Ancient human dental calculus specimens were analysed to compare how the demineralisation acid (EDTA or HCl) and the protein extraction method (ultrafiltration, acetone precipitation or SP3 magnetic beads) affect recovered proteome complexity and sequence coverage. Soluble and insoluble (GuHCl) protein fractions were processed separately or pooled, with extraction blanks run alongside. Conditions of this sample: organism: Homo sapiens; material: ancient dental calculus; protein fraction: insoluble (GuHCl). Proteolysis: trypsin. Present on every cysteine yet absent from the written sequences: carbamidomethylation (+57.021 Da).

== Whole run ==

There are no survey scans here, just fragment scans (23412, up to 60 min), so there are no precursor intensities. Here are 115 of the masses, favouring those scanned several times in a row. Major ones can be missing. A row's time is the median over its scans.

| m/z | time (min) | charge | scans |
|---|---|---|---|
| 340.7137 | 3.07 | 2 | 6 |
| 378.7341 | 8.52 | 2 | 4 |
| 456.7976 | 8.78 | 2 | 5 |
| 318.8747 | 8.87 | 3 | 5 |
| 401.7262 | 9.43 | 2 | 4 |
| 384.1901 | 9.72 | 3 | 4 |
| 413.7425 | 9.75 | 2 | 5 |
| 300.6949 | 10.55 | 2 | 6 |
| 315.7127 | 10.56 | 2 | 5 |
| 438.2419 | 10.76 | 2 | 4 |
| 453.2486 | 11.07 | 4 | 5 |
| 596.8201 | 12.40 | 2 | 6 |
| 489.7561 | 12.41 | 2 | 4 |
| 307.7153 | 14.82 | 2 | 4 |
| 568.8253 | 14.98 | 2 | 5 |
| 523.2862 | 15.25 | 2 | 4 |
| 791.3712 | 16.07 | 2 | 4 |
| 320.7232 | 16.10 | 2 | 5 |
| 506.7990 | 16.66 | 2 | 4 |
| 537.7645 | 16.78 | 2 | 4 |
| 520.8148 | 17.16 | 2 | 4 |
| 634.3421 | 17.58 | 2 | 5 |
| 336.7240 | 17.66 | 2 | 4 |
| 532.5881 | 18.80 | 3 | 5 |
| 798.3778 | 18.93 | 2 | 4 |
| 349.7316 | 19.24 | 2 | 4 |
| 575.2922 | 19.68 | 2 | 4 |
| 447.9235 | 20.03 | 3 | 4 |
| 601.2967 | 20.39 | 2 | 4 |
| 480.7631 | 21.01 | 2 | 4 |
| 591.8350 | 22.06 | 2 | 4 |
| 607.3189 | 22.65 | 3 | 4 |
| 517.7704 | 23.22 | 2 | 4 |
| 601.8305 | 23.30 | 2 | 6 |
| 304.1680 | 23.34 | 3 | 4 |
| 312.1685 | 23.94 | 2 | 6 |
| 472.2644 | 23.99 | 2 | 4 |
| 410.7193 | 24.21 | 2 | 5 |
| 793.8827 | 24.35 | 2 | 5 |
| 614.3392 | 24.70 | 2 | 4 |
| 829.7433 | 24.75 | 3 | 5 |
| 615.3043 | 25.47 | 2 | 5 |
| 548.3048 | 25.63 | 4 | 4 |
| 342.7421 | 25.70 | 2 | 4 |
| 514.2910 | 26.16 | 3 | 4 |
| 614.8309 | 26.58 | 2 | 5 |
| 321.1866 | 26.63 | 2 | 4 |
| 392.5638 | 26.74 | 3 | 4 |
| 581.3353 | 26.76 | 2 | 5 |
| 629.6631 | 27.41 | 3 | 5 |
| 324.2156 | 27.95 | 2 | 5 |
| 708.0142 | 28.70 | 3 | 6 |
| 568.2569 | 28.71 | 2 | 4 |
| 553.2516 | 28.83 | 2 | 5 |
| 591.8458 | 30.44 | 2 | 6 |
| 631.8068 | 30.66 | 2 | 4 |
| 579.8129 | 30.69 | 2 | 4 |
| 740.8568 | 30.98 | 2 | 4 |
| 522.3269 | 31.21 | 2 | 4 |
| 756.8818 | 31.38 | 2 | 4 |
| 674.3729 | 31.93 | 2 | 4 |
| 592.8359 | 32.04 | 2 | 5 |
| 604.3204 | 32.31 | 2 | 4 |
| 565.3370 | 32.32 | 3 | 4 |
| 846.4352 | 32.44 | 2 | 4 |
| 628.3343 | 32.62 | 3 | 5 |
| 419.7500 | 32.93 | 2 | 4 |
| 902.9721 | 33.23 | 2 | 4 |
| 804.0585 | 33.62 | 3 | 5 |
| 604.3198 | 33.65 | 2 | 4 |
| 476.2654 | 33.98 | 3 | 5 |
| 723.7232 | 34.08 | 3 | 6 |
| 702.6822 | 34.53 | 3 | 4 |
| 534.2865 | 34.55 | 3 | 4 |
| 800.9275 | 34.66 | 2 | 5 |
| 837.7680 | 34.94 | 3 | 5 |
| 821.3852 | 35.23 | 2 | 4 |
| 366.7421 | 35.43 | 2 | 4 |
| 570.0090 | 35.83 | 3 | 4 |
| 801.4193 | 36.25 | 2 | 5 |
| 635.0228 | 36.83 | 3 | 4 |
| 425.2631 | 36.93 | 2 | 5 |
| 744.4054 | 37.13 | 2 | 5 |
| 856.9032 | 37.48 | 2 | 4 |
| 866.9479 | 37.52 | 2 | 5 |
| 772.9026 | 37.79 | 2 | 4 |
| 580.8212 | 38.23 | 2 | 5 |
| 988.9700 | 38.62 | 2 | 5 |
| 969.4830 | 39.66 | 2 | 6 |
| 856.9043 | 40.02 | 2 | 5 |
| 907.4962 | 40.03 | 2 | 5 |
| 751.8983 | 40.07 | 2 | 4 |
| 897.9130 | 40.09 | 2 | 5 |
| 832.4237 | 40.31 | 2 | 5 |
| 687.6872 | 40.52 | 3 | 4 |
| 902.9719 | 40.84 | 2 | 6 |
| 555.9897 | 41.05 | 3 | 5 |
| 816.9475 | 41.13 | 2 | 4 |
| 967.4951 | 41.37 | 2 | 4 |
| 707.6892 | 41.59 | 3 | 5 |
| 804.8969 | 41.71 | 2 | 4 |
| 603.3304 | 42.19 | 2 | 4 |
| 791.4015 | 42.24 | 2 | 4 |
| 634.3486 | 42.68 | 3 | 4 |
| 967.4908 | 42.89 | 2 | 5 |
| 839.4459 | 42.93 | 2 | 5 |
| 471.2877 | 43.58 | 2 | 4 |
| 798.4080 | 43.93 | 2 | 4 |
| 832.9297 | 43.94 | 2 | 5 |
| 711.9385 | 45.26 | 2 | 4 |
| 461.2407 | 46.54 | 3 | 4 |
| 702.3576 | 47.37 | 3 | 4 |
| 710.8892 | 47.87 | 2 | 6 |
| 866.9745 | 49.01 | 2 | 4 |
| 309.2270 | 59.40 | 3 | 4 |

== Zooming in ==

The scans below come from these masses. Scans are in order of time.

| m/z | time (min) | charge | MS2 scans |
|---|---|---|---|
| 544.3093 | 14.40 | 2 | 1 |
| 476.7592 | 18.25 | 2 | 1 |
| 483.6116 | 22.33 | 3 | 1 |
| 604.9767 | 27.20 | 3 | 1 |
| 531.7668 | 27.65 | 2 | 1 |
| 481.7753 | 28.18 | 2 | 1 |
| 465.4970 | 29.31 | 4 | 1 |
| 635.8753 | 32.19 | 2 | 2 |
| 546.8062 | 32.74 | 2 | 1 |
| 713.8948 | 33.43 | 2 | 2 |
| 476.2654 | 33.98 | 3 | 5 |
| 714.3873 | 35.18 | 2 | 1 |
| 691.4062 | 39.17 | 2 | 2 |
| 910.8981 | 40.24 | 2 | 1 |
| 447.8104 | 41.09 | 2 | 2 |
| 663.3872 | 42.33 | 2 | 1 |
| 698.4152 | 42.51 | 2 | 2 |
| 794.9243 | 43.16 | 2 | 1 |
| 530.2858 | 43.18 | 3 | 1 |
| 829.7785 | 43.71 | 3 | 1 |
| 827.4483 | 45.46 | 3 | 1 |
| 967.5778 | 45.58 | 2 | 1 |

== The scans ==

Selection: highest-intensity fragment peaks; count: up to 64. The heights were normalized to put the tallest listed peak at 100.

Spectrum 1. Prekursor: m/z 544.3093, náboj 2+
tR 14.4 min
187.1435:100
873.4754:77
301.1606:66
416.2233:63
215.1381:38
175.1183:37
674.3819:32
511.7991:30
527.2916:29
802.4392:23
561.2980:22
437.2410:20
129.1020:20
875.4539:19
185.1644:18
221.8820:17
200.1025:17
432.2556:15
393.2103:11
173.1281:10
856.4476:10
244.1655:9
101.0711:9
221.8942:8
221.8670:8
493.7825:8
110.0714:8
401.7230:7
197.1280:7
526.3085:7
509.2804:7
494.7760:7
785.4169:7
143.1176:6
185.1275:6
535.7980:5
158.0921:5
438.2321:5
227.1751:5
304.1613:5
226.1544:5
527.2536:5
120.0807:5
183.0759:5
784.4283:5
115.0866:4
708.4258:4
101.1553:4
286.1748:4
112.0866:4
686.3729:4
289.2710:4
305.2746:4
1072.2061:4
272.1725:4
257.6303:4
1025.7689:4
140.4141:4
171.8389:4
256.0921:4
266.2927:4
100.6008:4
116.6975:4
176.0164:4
Matched peaks:
175.12: y_1
304.16: y_2
432.26: y_3
561.30: y_4
674.38: y_5
802.44: y_6
401.72: y_6^2
873.48: y_7
437.24: y_7^2
493.78: y_8^2
215.14: b_2
286.17: b_3
158.09: y_1-17
784.43: y_6-18
785.42: y_6-17
393.21: y_6-17^2
856.45: y_7-17
197.13: b_2-18
187.14: a_2
535.80: p-17^2
185.13: LA internal
200.10: AQ internal
101.07: Imm-Q
112.09: Imm-R-17
Putative peptide: TLAQLEKER (confidence 0.99)

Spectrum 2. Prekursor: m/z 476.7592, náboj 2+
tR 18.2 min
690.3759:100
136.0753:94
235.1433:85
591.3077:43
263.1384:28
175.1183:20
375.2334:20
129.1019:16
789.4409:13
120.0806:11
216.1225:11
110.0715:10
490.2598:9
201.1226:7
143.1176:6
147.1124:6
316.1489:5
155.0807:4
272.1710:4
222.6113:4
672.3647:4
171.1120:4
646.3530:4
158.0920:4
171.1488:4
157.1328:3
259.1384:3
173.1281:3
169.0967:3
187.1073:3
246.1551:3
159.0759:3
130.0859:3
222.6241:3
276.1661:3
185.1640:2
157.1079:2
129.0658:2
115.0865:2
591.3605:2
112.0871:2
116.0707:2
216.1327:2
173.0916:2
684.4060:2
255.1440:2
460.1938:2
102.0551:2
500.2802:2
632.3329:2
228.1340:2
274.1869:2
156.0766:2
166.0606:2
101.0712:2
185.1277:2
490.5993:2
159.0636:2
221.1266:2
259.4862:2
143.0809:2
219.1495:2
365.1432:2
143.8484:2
Matched peaks:
175.12: y_1
276.17: y_2
375.23: y_3
490.26: y_4
591.31: y_5
690.38: y_6
789.44: y_7
263.14: b_2
157.11: y_1-18
158.09: y_1-17
259.14: y_2-17
672.36: y_6-18
235.14: a_2
173.13: VT-28 internal
201.12: VT internal
316.15: VTD internal
112.09: Imm-R-17
136.08: Imm-Y
Putative peptide: YVVTDVTR (confidence 0.99)

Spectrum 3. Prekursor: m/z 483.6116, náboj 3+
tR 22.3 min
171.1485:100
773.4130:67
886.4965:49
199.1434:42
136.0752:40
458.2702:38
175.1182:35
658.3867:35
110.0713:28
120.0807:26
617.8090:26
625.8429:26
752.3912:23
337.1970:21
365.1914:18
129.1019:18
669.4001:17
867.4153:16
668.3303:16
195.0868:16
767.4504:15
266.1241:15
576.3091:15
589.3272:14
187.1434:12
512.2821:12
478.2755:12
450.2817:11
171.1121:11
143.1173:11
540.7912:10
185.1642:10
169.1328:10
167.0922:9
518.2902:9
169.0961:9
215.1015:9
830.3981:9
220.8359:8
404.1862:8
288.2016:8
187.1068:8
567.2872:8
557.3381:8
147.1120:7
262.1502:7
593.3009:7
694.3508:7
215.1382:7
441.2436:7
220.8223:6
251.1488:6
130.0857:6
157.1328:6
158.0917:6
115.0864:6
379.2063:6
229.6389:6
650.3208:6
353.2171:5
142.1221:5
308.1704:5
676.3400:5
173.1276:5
Matched peaks:
175.12: y_1
262.15: y_2
458.27: y_4
229.64: y_4^2
557.34: y_5
658.39: y_6
773.41: y_7
886.50: y_8
512.28: y_9^2
540.79: y_10^2
576.31: y_11^2
625.84: y_12^2
199.14: b_2
158.09: y_1-17
441.24: y_4-17
171.15: a_2
143.12: VA-28 internal
167.09: GH-28 internal
169.10: VS-18 internal
171.11: VA internal
187.11: VS internal
195.09: GH internal
251.15: HL internal
266.12: AGH internal
308.17: GHL internal
365.19: VAGH internal
379.21: AGHL internal
110.07: Imm-H
Putative peptide: VVVAGHLDTVPVSR (confidence 0.99)

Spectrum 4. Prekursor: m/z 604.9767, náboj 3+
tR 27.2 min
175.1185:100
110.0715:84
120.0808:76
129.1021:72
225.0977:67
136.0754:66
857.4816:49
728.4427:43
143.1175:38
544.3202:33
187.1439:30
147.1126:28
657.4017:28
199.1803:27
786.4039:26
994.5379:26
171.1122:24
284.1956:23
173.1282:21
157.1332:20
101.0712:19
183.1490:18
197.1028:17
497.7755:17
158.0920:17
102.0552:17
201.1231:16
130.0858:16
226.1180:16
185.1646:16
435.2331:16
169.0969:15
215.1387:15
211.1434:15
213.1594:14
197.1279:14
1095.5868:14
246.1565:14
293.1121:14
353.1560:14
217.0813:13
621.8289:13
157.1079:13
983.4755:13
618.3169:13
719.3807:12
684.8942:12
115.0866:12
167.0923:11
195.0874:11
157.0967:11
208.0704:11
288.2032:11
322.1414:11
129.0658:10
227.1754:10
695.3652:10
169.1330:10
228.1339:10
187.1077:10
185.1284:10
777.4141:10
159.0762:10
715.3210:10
Matched peaks:
175.12: y_1
246.16: y_2
544.32: y_5
657.40: y_6
728.44: y_7
857.48: y_8
994.54: y_9
497.78: y_9^2
1095.59: y_10
621.83: y_11^2
695.37: y_12^2
225.10: b_2
353.16: b_3
157.11: y_1-18
158.09: y_1-17
786.40: y_14-17^2
197.10: a_2
143.12: LG-28 internal
157.13: AL-28 internal
171.11: LG internal
185.13: AL internal
101.07: Imm-Q
102.06: Imm-E
110.07: Imm-H
120.08: Imm-F
Putative peptide: SHQAFFTHEALGQIAR (confidence 0.99)

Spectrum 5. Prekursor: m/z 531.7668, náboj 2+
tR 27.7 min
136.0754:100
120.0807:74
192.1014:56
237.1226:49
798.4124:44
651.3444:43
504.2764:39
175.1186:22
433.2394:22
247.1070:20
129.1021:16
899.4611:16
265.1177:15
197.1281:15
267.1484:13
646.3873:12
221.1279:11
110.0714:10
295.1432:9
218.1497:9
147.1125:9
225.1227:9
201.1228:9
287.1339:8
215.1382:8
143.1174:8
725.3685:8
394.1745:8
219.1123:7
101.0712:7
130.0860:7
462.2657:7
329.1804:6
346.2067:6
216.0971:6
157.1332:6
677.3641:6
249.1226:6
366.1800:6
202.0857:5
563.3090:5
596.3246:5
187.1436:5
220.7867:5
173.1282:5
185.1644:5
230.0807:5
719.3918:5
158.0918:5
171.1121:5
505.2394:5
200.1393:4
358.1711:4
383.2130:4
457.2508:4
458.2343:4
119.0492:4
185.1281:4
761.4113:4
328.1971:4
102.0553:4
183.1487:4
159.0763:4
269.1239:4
Matched peaks:
147.11: y_1
218.15: y_2
346.21: y_3
433.24: y_4
504.28: y_5
651.34: y_6
798.41: y_7
899.46: y_8
265.12: b_2
129.10: y_1-18
130.09: y_1-17
200.14: y_2-18
201.12: y_2-17
328.20: y_3-18
329.18: y_3-17
247.11: b_2-18
394.17: b_3-18
237.12: a_2
159.08: AS internal
216.10: SQ internal
219.11: FA internal
221.13: TF-28 internal
249.12: TF internal
267.15: FF-28 internal
269.12: ASQ-18 internal
287.13: ASQ internal
295.14: FF internal
358.17: ASQA internal
366.18: FFA internal
101.07: Imm-Q
120.08: Imm-F
136.08: Imm-Y
Putative peptide: YTFFASQAK (confidence 0.99)

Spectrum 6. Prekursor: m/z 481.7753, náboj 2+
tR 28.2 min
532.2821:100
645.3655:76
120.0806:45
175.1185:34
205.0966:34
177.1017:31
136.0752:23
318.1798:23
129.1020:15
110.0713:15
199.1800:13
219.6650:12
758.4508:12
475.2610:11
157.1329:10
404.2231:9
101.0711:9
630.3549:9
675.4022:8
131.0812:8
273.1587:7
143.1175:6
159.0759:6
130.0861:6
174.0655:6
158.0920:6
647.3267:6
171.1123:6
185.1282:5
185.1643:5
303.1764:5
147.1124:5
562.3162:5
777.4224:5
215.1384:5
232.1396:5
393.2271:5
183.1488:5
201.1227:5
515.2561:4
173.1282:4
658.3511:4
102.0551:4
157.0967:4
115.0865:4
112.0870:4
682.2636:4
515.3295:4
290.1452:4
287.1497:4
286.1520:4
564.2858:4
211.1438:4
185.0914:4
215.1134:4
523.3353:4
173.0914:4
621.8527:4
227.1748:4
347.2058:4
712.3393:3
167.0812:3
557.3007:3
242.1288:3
Matched peaks:
175.12: y_1
232.14: y_2
303.18: y_3
404.22: y_4
475.26: y_5
532.28: y_6
645.37: y_7
758.45: y_8
205.10: b_2
318.18: b_3
158.09: y_1-17
215.11: y_2-17
286.15: y_3-17
515.26: y_6-17
177.10: a_2
143.12: IG-28 internal
171.11: IG internal
173.09: AT internal
199.18: II-28 internal
227.17: II internal
112.09: Imm-R-17
120.08: Imm-F
Putative peptide: GFIIGATAGR (confidence 0.99)

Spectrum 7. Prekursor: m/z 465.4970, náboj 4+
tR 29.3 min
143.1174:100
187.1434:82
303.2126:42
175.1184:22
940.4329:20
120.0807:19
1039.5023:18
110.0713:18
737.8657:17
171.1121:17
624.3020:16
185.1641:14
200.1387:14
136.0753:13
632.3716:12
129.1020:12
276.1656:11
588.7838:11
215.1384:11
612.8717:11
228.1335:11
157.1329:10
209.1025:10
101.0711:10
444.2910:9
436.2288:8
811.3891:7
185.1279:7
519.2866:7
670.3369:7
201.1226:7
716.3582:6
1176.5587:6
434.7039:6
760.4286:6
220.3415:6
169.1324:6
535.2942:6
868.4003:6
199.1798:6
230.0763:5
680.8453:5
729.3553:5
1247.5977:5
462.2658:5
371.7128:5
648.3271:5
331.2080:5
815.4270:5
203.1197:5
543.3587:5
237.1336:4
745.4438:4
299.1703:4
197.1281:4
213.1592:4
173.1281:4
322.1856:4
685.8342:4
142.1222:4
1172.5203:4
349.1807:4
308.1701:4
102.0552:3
Matched peaks:
175.12: y_1
303.21: y_2
519.29: y_4
648.33: y_5
811.39: y_6
940.43: y_7
1039.50: y_8
1176.56: y_9
588.78: y_9^2
1247.60: y_10
624.30: y_10^2
680.85: y_11^2
737.87: y_12^2
171.11: b_2
729.36: y_12-17^2
143.12: a_2
157.13: IA-28 internal
185.13: IA internal
187.14: IT-28 internal
197.13: IT-18 internal
200.14: IN-28 internal
209.10: AH internal
215.14: IT internal
228.13: IN internal
237.13: HV internal
299.17: NIA internal
308.17: AHV internal
322.19: IAH internal
436.23: NIAH internal
102.06: Imm-E
110.07: Imm-H
136.08: Imm-Y
Putative peptide: GITINIAHVEYETDKR (confidence 0.99)

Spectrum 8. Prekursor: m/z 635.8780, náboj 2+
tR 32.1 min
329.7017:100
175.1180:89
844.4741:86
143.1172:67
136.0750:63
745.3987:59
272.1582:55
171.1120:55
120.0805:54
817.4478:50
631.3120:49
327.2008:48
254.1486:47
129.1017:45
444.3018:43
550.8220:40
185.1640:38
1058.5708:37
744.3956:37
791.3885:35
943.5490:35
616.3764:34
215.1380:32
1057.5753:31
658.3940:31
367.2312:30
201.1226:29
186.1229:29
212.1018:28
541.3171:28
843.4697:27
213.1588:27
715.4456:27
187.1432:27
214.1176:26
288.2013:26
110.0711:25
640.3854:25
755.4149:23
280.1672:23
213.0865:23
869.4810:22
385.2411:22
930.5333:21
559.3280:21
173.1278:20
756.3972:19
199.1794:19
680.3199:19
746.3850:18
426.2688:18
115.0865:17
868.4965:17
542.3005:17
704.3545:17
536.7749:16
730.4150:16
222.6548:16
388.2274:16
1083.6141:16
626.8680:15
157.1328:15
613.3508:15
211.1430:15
Matched peaks:
175.12: y_1
288.20: y_2
444.30: y_3
559.33: y_4
658.39: y_5
329.70: y_5^2
550.82: y_9^2
171.11: b_2
272.16: b_3
385.24: b_4
613.35: b_6
541.32: y_4-18
542.30: y_4-17
640.39: y_5-18
755.41: y_6-18
756.40: y_6-17
868.50: y_7-18
869.48: y_7-17
1083.61: y_9-17
254.15: b_3-18
367.23: b_4-18
143.12: a_2
626.87: p-18^2
Putative peptide: AVTLLDVDRLR (confidence 0.99)

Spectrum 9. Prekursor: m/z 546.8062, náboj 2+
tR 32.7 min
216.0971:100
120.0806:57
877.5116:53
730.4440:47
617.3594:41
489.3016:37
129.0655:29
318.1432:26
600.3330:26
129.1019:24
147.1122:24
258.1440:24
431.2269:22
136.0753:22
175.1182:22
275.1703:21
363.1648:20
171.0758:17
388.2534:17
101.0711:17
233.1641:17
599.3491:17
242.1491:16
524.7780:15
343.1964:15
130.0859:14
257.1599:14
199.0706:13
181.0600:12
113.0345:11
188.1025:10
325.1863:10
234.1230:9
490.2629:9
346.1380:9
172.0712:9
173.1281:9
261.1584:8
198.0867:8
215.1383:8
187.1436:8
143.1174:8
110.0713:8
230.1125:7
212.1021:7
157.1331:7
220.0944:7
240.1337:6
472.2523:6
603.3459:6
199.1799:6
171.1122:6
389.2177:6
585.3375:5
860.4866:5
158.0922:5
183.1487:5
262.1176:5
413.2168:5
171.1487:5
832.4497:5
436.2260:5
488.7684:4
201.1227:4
Matched peaks:
147.11: y_1
275.17: y_2
388.25: y_3
489.30: y_4
617.36: y_5
730.44: y_6
877.51: y_7
216.10: b_2
363.16: b_3
129.10: y_1-18
130.09: y_1-17
257.16: y_2-18
258.14: y_2-17
599.35: y_5-18
600.33: y_5-17
860.49: y_7-17
198.09: b_2-18
199.07: b_2-17
346.14: b_3-17
188.10: a_2
187.14: TL-28 internal
212.10: QT-18 internal
215.14: TL internal
230.11: QT internal
233.16: FL-28 internal
234.12: NF-28 internal
242.15: LQ internal
261.16: FL internal
262.12: NF internal
325.19: LQT-18 internal
343.20: LQT internal
389.22: FLQ internal
490.26: FLQT internal
101.07: Imm-Q
120.08: Imm-F
Putative peptide: TNFLQTLQK (confidence 0.99)

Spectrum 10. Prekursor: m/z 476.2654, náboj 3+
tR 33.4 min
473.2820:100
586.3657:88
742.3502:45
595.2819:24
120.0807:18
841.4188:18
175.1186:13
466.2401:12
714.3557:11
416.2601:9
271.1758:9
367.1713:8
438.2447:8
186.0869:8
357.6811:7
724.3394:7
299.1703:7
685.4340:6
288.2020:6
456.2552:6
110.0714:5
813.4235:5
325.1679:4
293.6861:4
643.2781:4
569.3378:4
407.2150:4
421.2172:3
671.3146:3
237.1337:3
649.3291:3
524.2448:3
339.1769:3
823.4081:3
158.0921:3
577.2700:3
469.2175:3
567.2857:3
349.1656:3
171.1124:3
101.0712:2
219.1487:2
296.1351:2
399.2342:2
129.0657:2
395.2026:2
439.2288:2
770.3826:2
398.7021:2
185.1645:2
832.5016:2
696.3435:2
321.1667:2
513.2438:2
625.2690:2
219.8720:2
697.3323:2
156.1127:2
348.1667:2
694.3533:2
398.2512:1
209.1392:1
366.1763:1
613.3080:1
Matched peaks:
175.12: y_1
288.20: y_2
416.26: y_3
473.28: y_4
586.37: y_5
293.69: y_5^2
685.43: y_6
832.50: y_7
129.07: b_2
367.17: b_4
466.24: b_5
595.28: b_6
742.35: b_7
841.42: b_8
421.22: b_8^2
158.09: y_1-17
271.18: y_2-17
398.25: y_3-18
399.23: y_3-17
456.26: y_4-17
569.34: y_5-17
577.27: b_6-18
724.34: b_7-18
823.41: b_8-18
101.07: a_2
339.18: a_4
438.24: a_5
567.29: a_6
714.36: a_7
813.42: a_8
171.11: LG internal
186.09: GQ internal
209.14: HV-28 internal
237.13: HV internal
296.14: GTH internal
299.17: LGQ internal
348.17: HVE-18 internal
366.18: HVE internal
395.20: GTHV internal
513.24: HVEF internal
110.07: Imm-H
120.08: Imm-F
Putative peptide: AGTHVEFVLGQIR (confidence 0.99)

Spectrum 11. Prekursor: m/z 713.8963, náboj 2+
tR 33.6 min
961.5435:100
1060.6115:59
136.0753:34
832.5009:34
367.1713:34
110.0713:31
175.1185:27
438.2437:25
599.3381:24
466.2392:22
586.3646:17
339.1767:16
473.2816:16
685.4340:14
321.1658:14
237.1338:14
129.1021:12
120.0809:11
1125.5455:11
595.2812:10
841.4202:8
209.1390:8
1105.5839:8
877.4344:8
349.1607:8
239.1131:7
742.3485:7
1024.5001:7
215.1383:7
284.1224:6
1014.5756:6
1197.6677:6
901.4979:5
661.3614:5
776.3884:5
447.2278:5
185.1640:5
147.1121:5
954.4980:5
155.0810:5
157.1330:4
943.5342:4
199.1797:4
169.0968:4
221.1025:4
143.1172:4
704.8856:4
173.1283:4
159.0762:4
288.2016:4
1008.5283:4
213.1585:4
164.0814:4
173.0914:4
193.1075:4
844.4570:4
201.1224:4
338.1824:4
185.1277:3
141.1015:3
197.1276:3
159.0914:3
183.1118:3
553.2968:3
The same neutral mass as scan 10, at another charge and at about the same time. Recurring here: scan 10's b_7, b_8, y_1, y_2, y_4, y_5, y_6 and y_7.
Matched peaks:
175.12: y_1
288.20: y_2
473.28: y_4
586.36: y_5
685.43: y_6
832.50: y_7
961.54: y_8
1060.61: y_9
1197.67: y_10
599.34: y_10^2
367.17: b_4
466.24: b_5
595.28: b_6
742.35: b_7
841.42: b_8
954.50: b_9
943.53: y_8-18
349.16: b_4-18
339.18: a_4
438.24: a_5
704.89: p-18^2
159.08: GT internal
185.16: VL-28 internal
209.14: HV-28 internal
213.16: VL internal
221.10: TH-18 internal
237.13: HV internal
239.11: TH internal
338.18: THV internal
110.07: Imm-H
120.08: Imm-F
Putative peptide: AGTHVEFVLGQIR (confidence 0.99)

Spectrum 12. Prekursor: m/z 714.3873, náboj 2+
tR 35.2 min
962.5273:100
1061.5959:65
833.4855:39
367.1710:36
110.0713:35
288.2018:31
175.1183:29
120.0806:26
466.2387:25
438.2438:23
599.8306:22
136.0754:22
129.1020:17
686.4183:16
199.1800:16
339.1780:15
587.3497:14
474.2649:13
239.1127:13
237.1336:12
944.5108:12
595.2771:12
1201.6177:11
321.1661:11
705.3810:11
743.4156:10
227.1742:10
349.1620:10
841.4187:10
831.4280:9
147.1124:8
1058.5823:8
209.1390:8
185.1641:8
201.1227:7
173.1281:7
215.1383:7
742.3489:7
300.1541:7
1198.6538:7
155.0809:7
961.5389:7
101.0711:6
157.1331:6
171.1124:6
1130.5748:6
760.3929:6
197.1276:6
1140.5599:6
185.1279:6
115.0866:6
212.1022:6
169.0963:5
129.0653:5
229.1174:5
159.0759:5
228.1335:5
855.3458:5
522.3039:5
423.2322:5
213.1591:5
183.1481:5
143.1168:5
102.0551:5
Compared with scan 11, the neutral mass is about 0.98 Da heavier. The peaks in common include that scan's b_4, b_5, b_6, b_7, b_8, y_1 and y_2. Moved by the same mass: scan 11's y_4 to 474.26, y_5 to 587.35, y_6 to 686.42, y_7 to 833.49, y_8 to 962.53.
Matched peaks:
175.12: y_1
288.20: y_2
474.26: y_4
587.35: y_5
686.42: y_6
833.49: y_7
962.53: y_8
1061.60: y_9
1198.65: y_10
599.83: y_10^2
129.07: b_2
367.17: b_4
466.24: b_5
595.28: b_6
742.35: b_7
841.42: b_8
1140.56: b_11
944.51: y_8-18
212.10: b_3-18
349.16: b_4-18
101.07: a_2
339.18: a_4
438.24: a_5
705.38: p-18^2
143.12: LG-28 internal
159.08: GT internal
171.11: LG internal
185.16: VL-28 internal
201.12: VE-28 internal
209.14: HV-28 internal
213.16: VL internal
229.12: VE internal
237.13: HV internal
239.11: TH internal
300.15: LGQ[Deamidated] internal
102.06: Imm-E
110.07: Imm-H
120.08: Imm-F
Putative peptide: AGTHVEFVLGQ[Deamidated]IR (confidence 0.98)

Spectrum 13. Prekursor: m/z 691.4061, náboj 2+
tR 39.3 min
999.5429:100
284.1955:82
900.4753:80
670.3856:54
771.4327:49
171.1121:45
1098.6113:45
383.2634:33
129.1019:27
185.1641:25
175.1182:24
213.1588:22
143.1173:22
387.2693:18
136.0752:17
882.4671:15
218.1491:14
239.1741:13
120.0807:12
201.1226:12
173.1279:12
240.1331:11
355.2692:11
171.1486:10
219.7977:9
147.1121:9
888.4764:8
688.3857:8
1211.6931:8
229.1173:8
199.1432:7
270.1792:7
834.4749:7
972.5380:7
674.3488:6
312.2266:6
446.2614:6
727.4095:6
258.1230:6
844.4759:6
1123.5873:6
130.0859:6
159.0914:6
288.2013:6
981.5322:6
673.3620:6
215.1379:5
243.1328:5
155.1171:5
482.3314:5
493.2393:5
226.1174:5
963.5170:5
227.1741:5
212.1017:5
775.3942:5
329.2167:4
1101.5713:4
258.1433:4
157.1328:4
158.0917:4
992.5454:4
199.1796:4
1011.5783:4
Matched peaks:
175.12: y_1
387.27: y_3
670.39: y_6
771.43: y_7
900.48: y_8
999.54: y_9
1098.61: y_10
1211.69: y_11
171.11: b_2
284.20: b_3
383.26: b_4
482.33: b_5
158.09: y_1-17
882.47: y_8-18
981.53: y_9-18
143.12: a_2
355.27: a_4
171.15: VV-28 internal
185.16: VI-28 internal
199.14: VV internal
201.12: VE-28 internal
213.16: VI internal
229.12: VE internal
312.23: VIV internal
Putative peptide: AVIVVETPADIVR (confidence 0.99)

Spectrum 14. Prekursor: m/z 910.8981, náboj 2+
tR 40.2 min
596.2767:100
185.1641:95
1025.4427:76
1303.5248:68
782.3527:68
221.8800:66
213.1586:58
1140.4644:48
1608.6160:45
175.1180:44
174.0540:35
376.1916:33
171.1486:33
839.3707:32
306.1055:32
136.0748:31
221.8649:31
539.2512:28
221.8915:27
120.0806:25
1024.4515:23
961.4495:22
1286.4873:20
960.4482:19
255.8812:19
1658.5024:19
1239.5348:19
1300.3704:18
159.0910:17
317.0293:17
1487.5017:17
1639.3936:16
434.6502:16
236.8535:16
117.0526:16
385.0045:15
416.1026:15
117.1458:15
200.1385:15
Matched peaks:
175.12: y_1
376.19: y_3
539.25: y_4
596.28: y_5
782.35: y_6
1025.44: y_8
1140.46: y_9
1303.52: y_10
136.07: Imm-Y
159.09: Imm-W
Putative peptide: IMSWYDNEWGYSNR (confidence 0.90)

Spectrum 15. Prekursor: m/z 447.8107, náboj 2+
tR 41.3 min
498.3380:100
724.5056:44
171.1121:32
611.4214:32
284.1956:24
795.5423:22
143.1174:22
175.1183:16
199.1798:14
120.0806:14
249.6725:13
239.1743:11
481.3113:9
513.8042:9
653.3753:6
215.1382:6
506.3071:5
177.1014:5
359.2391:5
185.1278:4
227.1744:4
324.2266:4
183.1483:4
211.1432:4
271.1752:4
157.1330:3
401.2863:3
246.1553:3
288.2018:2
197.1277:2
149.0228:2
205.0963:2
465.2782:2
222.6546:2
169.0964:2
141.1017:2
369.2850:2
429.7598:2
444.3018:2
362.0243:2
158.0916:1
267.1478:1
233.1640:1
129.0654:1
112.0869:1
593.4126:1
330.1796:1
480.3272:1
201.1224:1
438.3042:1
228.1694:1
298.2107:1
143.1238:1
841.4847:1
Matched peaks:
175.12: y_1
288.20: y_2
401.29: y_3
498.34: y_4
249.67: y_4^2
611.42: y_5
724.51: y_6
795.54: y_7
171.11: b_2
284.20: b_3
158.09: y_1-17
271.18: y_2-17
480.33: y_4-18
481.31: y_4-17
143.12: a_2
157.13: AI-28 internal
183.15: IP-28 internal
185.13: AI internal
199.18: II-28 internal
211.14: IP internal
227.17: II internal
298.21: AII internal
324.23: IIP internal
112.09: Imm-R-17
Putative peptide: VAIIPILR (confidence 0.99)

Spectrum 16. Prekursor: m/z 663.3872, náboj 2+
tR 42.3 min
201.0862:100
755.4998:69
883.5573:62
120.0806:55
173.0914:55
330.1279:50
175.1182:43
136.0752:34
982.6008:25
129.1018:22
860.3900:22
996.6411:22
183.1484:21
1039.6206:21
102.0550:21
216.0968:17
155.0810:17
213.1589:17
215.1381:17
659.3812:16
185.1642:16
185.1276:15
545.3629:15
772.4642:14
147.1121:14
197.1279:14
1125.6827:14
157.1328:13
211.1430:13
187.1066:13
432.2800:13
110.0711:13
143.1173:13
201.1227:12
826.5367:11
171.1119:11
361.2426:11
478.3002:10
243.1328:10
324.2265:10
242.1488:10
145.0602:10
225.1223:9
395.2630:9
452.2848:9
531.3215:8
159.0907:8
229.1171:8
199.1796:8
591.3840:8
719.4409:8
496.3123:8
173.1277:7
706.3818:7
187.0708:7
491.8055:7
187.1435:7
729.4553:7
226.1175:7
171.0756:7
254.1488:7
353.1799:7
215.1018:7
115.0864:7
Matched peaks: none made
Putative peptide: no peptide assigned

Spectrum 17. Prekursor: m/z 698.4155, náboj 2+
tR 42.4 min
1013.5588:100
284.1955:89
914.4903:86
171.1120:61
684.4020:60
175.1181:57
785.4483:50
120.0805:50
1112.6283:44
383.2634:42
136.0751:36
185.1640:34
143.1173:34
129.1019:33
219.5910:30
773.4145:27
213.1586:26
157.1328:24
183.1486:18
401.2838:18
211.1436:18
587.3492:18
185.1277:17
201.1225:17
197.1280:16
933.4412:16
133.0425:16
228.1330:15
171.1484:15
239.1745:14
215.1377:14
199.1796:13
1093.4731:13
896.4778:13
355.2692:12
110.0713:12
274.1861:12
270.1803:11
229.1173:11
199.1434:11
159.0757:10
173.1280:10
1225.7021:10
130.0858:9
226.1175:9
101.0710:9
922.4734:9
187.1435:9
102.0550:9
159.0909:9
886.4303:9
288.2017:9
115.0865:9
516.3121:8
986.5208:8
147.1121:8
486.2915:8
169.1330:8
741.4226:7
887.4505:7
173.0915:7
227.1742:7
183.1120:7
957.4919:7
Matched peaks: none made
Putative peptide: no peptide assigned

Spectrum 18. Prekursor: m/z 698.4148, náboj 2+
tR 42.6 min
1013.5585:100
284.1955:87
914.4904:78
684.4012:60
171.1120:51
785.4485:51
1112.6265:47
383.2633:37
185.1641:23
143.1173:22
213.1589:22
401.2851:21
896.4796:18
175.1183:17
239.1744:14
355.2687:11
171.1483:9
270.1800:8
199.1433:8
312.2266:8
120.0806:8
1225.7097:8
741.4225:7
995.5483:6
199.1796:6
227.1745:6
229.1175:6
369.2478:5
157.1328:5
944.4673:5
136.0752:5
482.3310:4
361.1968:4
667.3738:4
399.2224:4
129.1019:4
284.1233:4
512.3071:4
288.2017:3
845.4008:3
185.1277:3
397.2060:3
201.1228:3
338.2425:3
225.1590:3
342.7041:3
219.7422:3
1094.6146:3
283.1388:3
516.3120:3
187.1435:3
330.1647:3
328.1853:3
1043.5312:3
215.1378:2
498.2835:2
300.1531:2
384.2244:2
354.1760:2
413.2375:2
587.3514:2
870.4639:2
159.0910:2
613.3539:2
Compared with scan 13, the neutral mass is about 14.02 Da heavier. Shared peaks include scan 13's b_2, b_3, b_4, b_5 and y_1. Moved by the same mass: scan 13's y_6 to 684.40, y_7 to 785.45, y_8 to 914.49, y_9 to 1013.56, y_10 to 1112.63.
Matched peaks:
175.12: y_1
516.31: y_4
587.35: y_5
684.40: y_6
342.70: y_6^2
785.45: y_7
914.49: y_8
1013.56: y_9
1112.63: y_10
1225.71: y_11
613.35: y_11^2
171.11: b_2
284.20: b_3
383.26: b_4
482.33: b_5
667.37: y_6-17
384.22: y_7-18^2
896.48: y_8-18
995.55: y_9-18
1094.61: y_10-18
143.12: a_2
355.27: a_4
171.15: VV-28 internal
185.16: VI-28 internal
199.14: VV internal
201.12: VE-28 internal
213.16: VI internal
229.12: VE internal
312.23: VIV internal
328.19: VVE internal
330.16: VET internal
413.24: AD[Methyl]IV internal
Putative peptide: AVIVVETPAD[Methyl]IVR (confidence 0.60) / AVIVVETPADIVR[Methyl] (confidence 0.05)

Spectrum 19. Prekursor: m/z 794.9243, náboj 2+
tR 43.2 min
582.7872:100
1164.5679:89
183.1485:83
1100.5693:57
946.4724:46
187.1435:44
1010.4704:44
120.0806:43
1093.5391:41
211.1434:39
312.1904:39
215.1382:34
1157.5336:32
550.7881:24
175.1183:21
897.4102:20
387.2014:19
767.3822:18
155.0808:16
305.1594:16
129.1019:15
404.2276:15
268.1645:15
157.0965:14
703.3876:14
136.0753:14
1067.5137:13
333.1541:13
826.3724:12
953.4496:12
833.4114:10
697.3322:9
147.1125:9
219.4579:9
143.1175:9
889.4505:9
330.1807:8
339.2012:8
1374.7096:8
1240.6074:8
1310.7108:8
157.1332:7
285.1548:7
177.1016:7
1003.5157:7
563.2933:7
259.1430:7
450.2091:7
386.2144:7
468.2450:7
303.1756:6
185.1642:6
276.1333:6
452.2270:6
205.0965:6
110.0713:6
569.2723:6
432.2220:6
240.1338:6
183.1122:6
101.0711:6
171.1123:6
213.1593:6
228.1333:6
Matched peaks:
147.11: y_1
569.27: y_5
697.33: y_6
826.37: y_7
897.41: y_8
1067.51: y_10
1164.57: y_11
582.79: y_11^2
1374.71: y_13
215.14: b_2
312.19: b_3
129.10: y_1-18
833.41: y_8-64
1003.52: y_10-64
1100.57: y_11-64
550.79: y_11-64^2
1310.71: y_13-64
187.14: a_2
268.16: IPG internal
339.20: PGLA internal
468.25: PGLAE internal
101.07: Imm-Q
120.08: Imm-F
Putative peptide: TLPIPGLAEQAM[Oxidation]GFK (confidence 0.99)

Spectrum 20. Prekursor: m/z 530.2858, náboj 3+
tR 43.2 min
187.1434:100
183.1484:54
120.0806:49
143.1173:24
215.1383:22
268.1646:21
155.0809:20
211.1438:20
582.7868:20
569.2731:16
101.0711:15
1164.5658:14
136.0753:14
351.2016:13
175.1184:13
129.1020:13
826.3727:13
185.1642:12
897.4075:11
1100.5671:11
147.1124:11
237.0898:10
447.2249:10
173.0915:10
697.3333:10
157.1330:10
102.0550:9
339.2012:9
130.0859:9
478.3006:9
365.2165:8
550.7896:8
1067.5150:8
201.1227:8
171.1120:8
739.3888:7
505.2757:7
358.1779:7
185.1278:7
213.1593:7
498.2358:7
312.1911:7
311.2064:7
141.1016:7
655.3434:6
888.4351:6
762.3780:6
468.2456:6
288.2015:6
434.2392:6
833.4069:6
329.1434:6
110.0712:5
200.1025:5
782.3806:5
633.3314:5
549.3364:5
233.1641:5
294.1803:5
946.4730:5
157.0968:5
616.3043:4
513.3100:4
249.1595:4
Same neutral mass as scan 19, in a different charge state and at about the same time. Shared peaks include scan 19's y_1, y_5, y_6, y_7, y_8, y_10, y_11 and y_11^2.
Matched peaks:
147.11: y_1
294.18: y_2
351.20: y_3
498.24: y_4
569.27: y_5
697.33: y_6
826.37: y_7
897.41: y_8
1067.52: y_10
1164.57: y_11
582.79: y_11^2
215.14: b_2
312.19: b_3
129.10: y_1-18
130.09: y_1-17
434.24: y_4-64
505.28: y_5-64
633.33: y_6-64
762.38: y_7-64
833.41: y_8-64
1100.57: y_11-64
550.79: y_11-64^2
187.14: a_2
143.12: GL-28 internal
155.08: PG internal
157.13: LA-28 internal
171.11: GL internal
183.15: LP-28 internal
185.13: LA internal
200.10: QA internal
211.14: LP internal
268.16: IPG internal
329.14: AEQ internal
339.20: PGLA internal
365.22: PIPG internal
468.25: PGLAE internal
478.30: PIPGL internal
549.34: PIPGLA internal
101.07: Imm-Q
102.06: Imm-E
120.08: Imm-F
Putative peptide: TLPIPGLAEQAM[Oxidation]GFK (confidence 0.99)

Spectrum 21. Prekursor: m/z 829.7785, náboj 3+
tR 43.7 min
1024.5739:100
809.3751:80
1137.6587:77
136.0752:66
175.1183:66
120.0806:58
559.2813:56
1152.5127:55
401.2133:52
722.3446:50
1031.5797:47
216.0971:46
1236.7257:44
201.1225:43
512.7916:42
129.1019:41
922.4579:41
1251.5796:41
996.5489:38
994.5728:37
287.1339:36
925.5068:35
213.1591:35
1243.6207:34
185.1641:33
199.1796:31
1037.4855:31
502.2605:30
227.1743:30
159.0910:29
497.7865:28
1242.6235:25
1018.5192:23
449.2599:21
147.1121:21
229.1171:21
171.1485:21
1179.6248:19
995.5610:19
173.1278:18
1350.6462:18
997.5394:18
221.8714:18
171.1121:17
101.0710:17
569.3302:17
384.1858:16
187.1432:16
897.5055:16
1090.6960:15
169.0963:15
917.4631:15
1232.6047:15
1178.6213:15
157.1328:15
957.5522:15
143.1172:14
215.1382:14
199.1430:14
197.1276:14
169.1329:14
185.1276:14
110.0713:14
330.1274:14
Matched peaks:
175.12: y_1
401.21: y_3
502.26: y_4
559.28: y_5
722.34: y_6
809.38: y_7
922.46: y_8
1037.49: y_9
1152.51: y_10
1251.58: y_11
1350.65: y_12
227.17: b_2
925.51: b_8
1024.57: b_9
512.79: b_9^2
1137.66: b_10
569.33: b_10^2
1236.73: b_11
287.13: y_2-17
384.19: y_3-17
199.18: a_2
897.51: a_8
171.15: VV-28 internal
173.13: LS-28 internal
185.16: VI-28 internal
199.14: VV internal
201.12: LS internal
213.16: VI internal
229.12: EV internal
330.13: VDD internal
101.07: Imm-Q
136.08: Imm-Y
Putative peptide: LLLQRGDEVIVVDDLSYGTPER (confidence 0.99)

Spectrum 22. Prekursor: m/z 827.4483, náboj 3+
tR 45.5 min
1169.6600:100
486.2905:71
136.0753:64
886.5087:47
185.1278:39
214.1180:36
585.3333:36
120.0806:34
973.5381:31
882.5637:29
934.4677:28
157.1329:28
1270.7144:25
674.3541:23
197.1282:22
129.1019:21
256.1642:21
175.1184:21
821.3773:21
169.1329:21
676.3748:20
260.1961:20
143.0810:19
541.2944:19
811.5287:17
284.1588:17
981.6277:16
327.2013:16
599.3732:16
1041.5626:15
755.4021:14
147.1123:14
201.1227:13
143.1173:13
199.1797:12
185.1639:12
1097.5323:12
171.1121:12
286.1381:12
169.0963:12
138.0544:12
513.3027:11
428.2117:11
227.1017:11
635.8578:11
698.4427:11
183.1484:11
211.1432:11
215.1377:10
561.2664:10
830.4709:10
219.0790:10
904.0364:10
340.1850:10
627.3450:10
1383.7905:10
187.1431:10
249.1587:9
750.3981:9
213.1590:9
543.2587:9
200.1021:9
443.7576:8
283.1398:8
Matched peaks:
147.11: y_1
676.37: y_6
886.51: y_8
443.76: y_8^2
973.54: y_9
1169.66: y_11
585.33: y_11^2
1270.71: y_12
635.86: y_12^2
1383.79: y_13
830.47: y_15^2
185.13: b_2
821.38: b_8
934.47: b_9
1097.53: b_10
129.10: y_1-18
627.35: y_12-17^2
157.13: a_2
143.12: IG-28 internal
169.13: PV-28 internal
171.11: IG internal
183.15: PI-28 internal
185.16: VL-28 internal
187.14: LT-28 internal
197.13: PV internal
211.14: PI internal
213.16: VL internal
215.14: LT internal
219.08: SM internal
284.16: PVS internal
120.08: Imm-F
136.08: Imm-Y
Putative peptide: IASMGFDVLYLTPVSPIGTTNRK (confidence 0.90)
Likely co-fragmented peptide: AAALSM[Oxidation]IPTKTGAAQAVALVIPELK [z=3] - b_2 143.08, b_3 214.12, y_2 260.20, b_4 327.20, y_4 486.29, b_6 561.27, y_5 599.37, b_7 674.35, y_6 698.44, y_7 811.53, y_8 882.56, y_9 981.63

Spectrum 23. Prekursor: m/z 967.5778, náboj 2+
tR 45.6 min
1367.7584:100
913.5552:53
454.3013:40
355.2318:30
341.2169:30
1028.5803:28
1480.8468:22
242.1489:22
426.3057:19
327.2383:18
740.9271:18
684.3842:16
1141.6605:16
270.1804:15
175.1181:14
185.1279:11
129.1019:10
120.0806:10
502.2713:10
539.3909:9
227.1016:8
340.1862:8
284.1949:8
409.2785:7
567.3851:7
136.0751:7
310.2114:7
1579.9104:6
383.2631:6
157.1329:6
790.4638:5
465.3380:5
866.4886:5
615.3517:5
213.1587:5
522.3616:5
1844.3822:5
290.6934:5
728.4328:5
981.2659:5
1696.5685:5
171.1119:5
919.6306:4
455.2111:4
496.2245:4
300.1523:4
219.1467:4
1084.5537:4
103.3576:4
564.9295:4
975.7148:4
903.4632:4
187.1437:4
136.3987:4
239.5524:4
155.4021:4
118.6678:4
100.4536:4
Matched peaks:
175.12: y_1
502.27: y_5
615.35: y_6
728.43: y_7
913.56: y_9
1028.58: y_10
1141.66: y_11
1367.76: y_13
684.38: y_13^2
1480.85: y_14
740.93: y_14^2
1579.91: y_15
790.46: y_15^2
185.13: b_2
242.15: b_3
355.23: b_4
454.30: b_5
567.39: b_6
157.13: a_2
327.24: a_4
426.31: a_5
539.39: a_6
171.11: IG internal
213.16: LV internal
227.10: PE internal
270.18: GLV internal
284.19: IGL internal
310.21: VLP internal
340.19: LPE internal
383.26: IGLV internal
455.21: PELN[Deamidated] internal
Putative peptide: AIGLVLPELN[Deamidated]GKLIGAAQR (confidence 0.99)

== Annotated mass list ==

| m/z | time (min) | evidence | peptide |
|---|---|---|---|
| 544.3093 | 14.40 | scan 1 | TLAQLEKER |
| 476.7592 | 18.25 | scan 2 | YVVTDVTR |
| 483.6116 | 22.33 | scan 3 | VVVAGHLDTVPVSR |
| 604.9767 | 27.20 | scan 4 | SHQAFFTHEALGQIAR |
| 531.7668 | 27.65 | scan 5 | YTFFASQAK |
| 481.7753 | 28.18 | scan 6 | GFIIGATAGR |
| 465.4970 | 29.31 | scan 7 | GITINIAHVEYETDKR |
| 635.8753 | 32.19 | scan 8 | AVTLLDVDRLR |
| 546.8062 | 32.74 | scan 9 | TNFLQTLQK |
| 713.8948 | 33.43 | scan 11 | AGTHVEFVLGQIR |
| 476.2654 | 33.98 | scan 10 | AGTHVEFVLGQIR |
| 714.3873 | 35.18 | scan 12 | AGTHVEFVLGQ[Deamidated]IR |
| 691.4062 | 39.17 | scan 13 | AVIVVETPADIVR |
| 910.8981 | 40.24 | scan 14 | IMSWYDNEWGYSNR |
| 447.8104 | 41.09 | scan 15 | VAIIPILR |
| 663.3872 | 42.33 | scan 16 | unknown |
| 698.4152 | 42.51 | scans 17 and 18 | AVIVVETPAD[Methyl]IVR (uncertain) |
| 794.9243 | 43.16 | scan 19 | TLPIPGLAEQAM[Oxidation]GFK |
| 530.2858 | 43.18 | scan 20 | TLPIPGLAEQAM[Oxidation]GFK |
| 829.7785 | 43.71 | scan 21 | LLLQRGDEVIVVDDLSYGTPER |
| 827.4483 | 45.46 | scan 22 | IASMGFDVLYLTPVSPIGTTNRK |
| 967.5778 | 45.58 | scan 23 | AIGLVLPELN[Deamidated]GKLIGAAQR |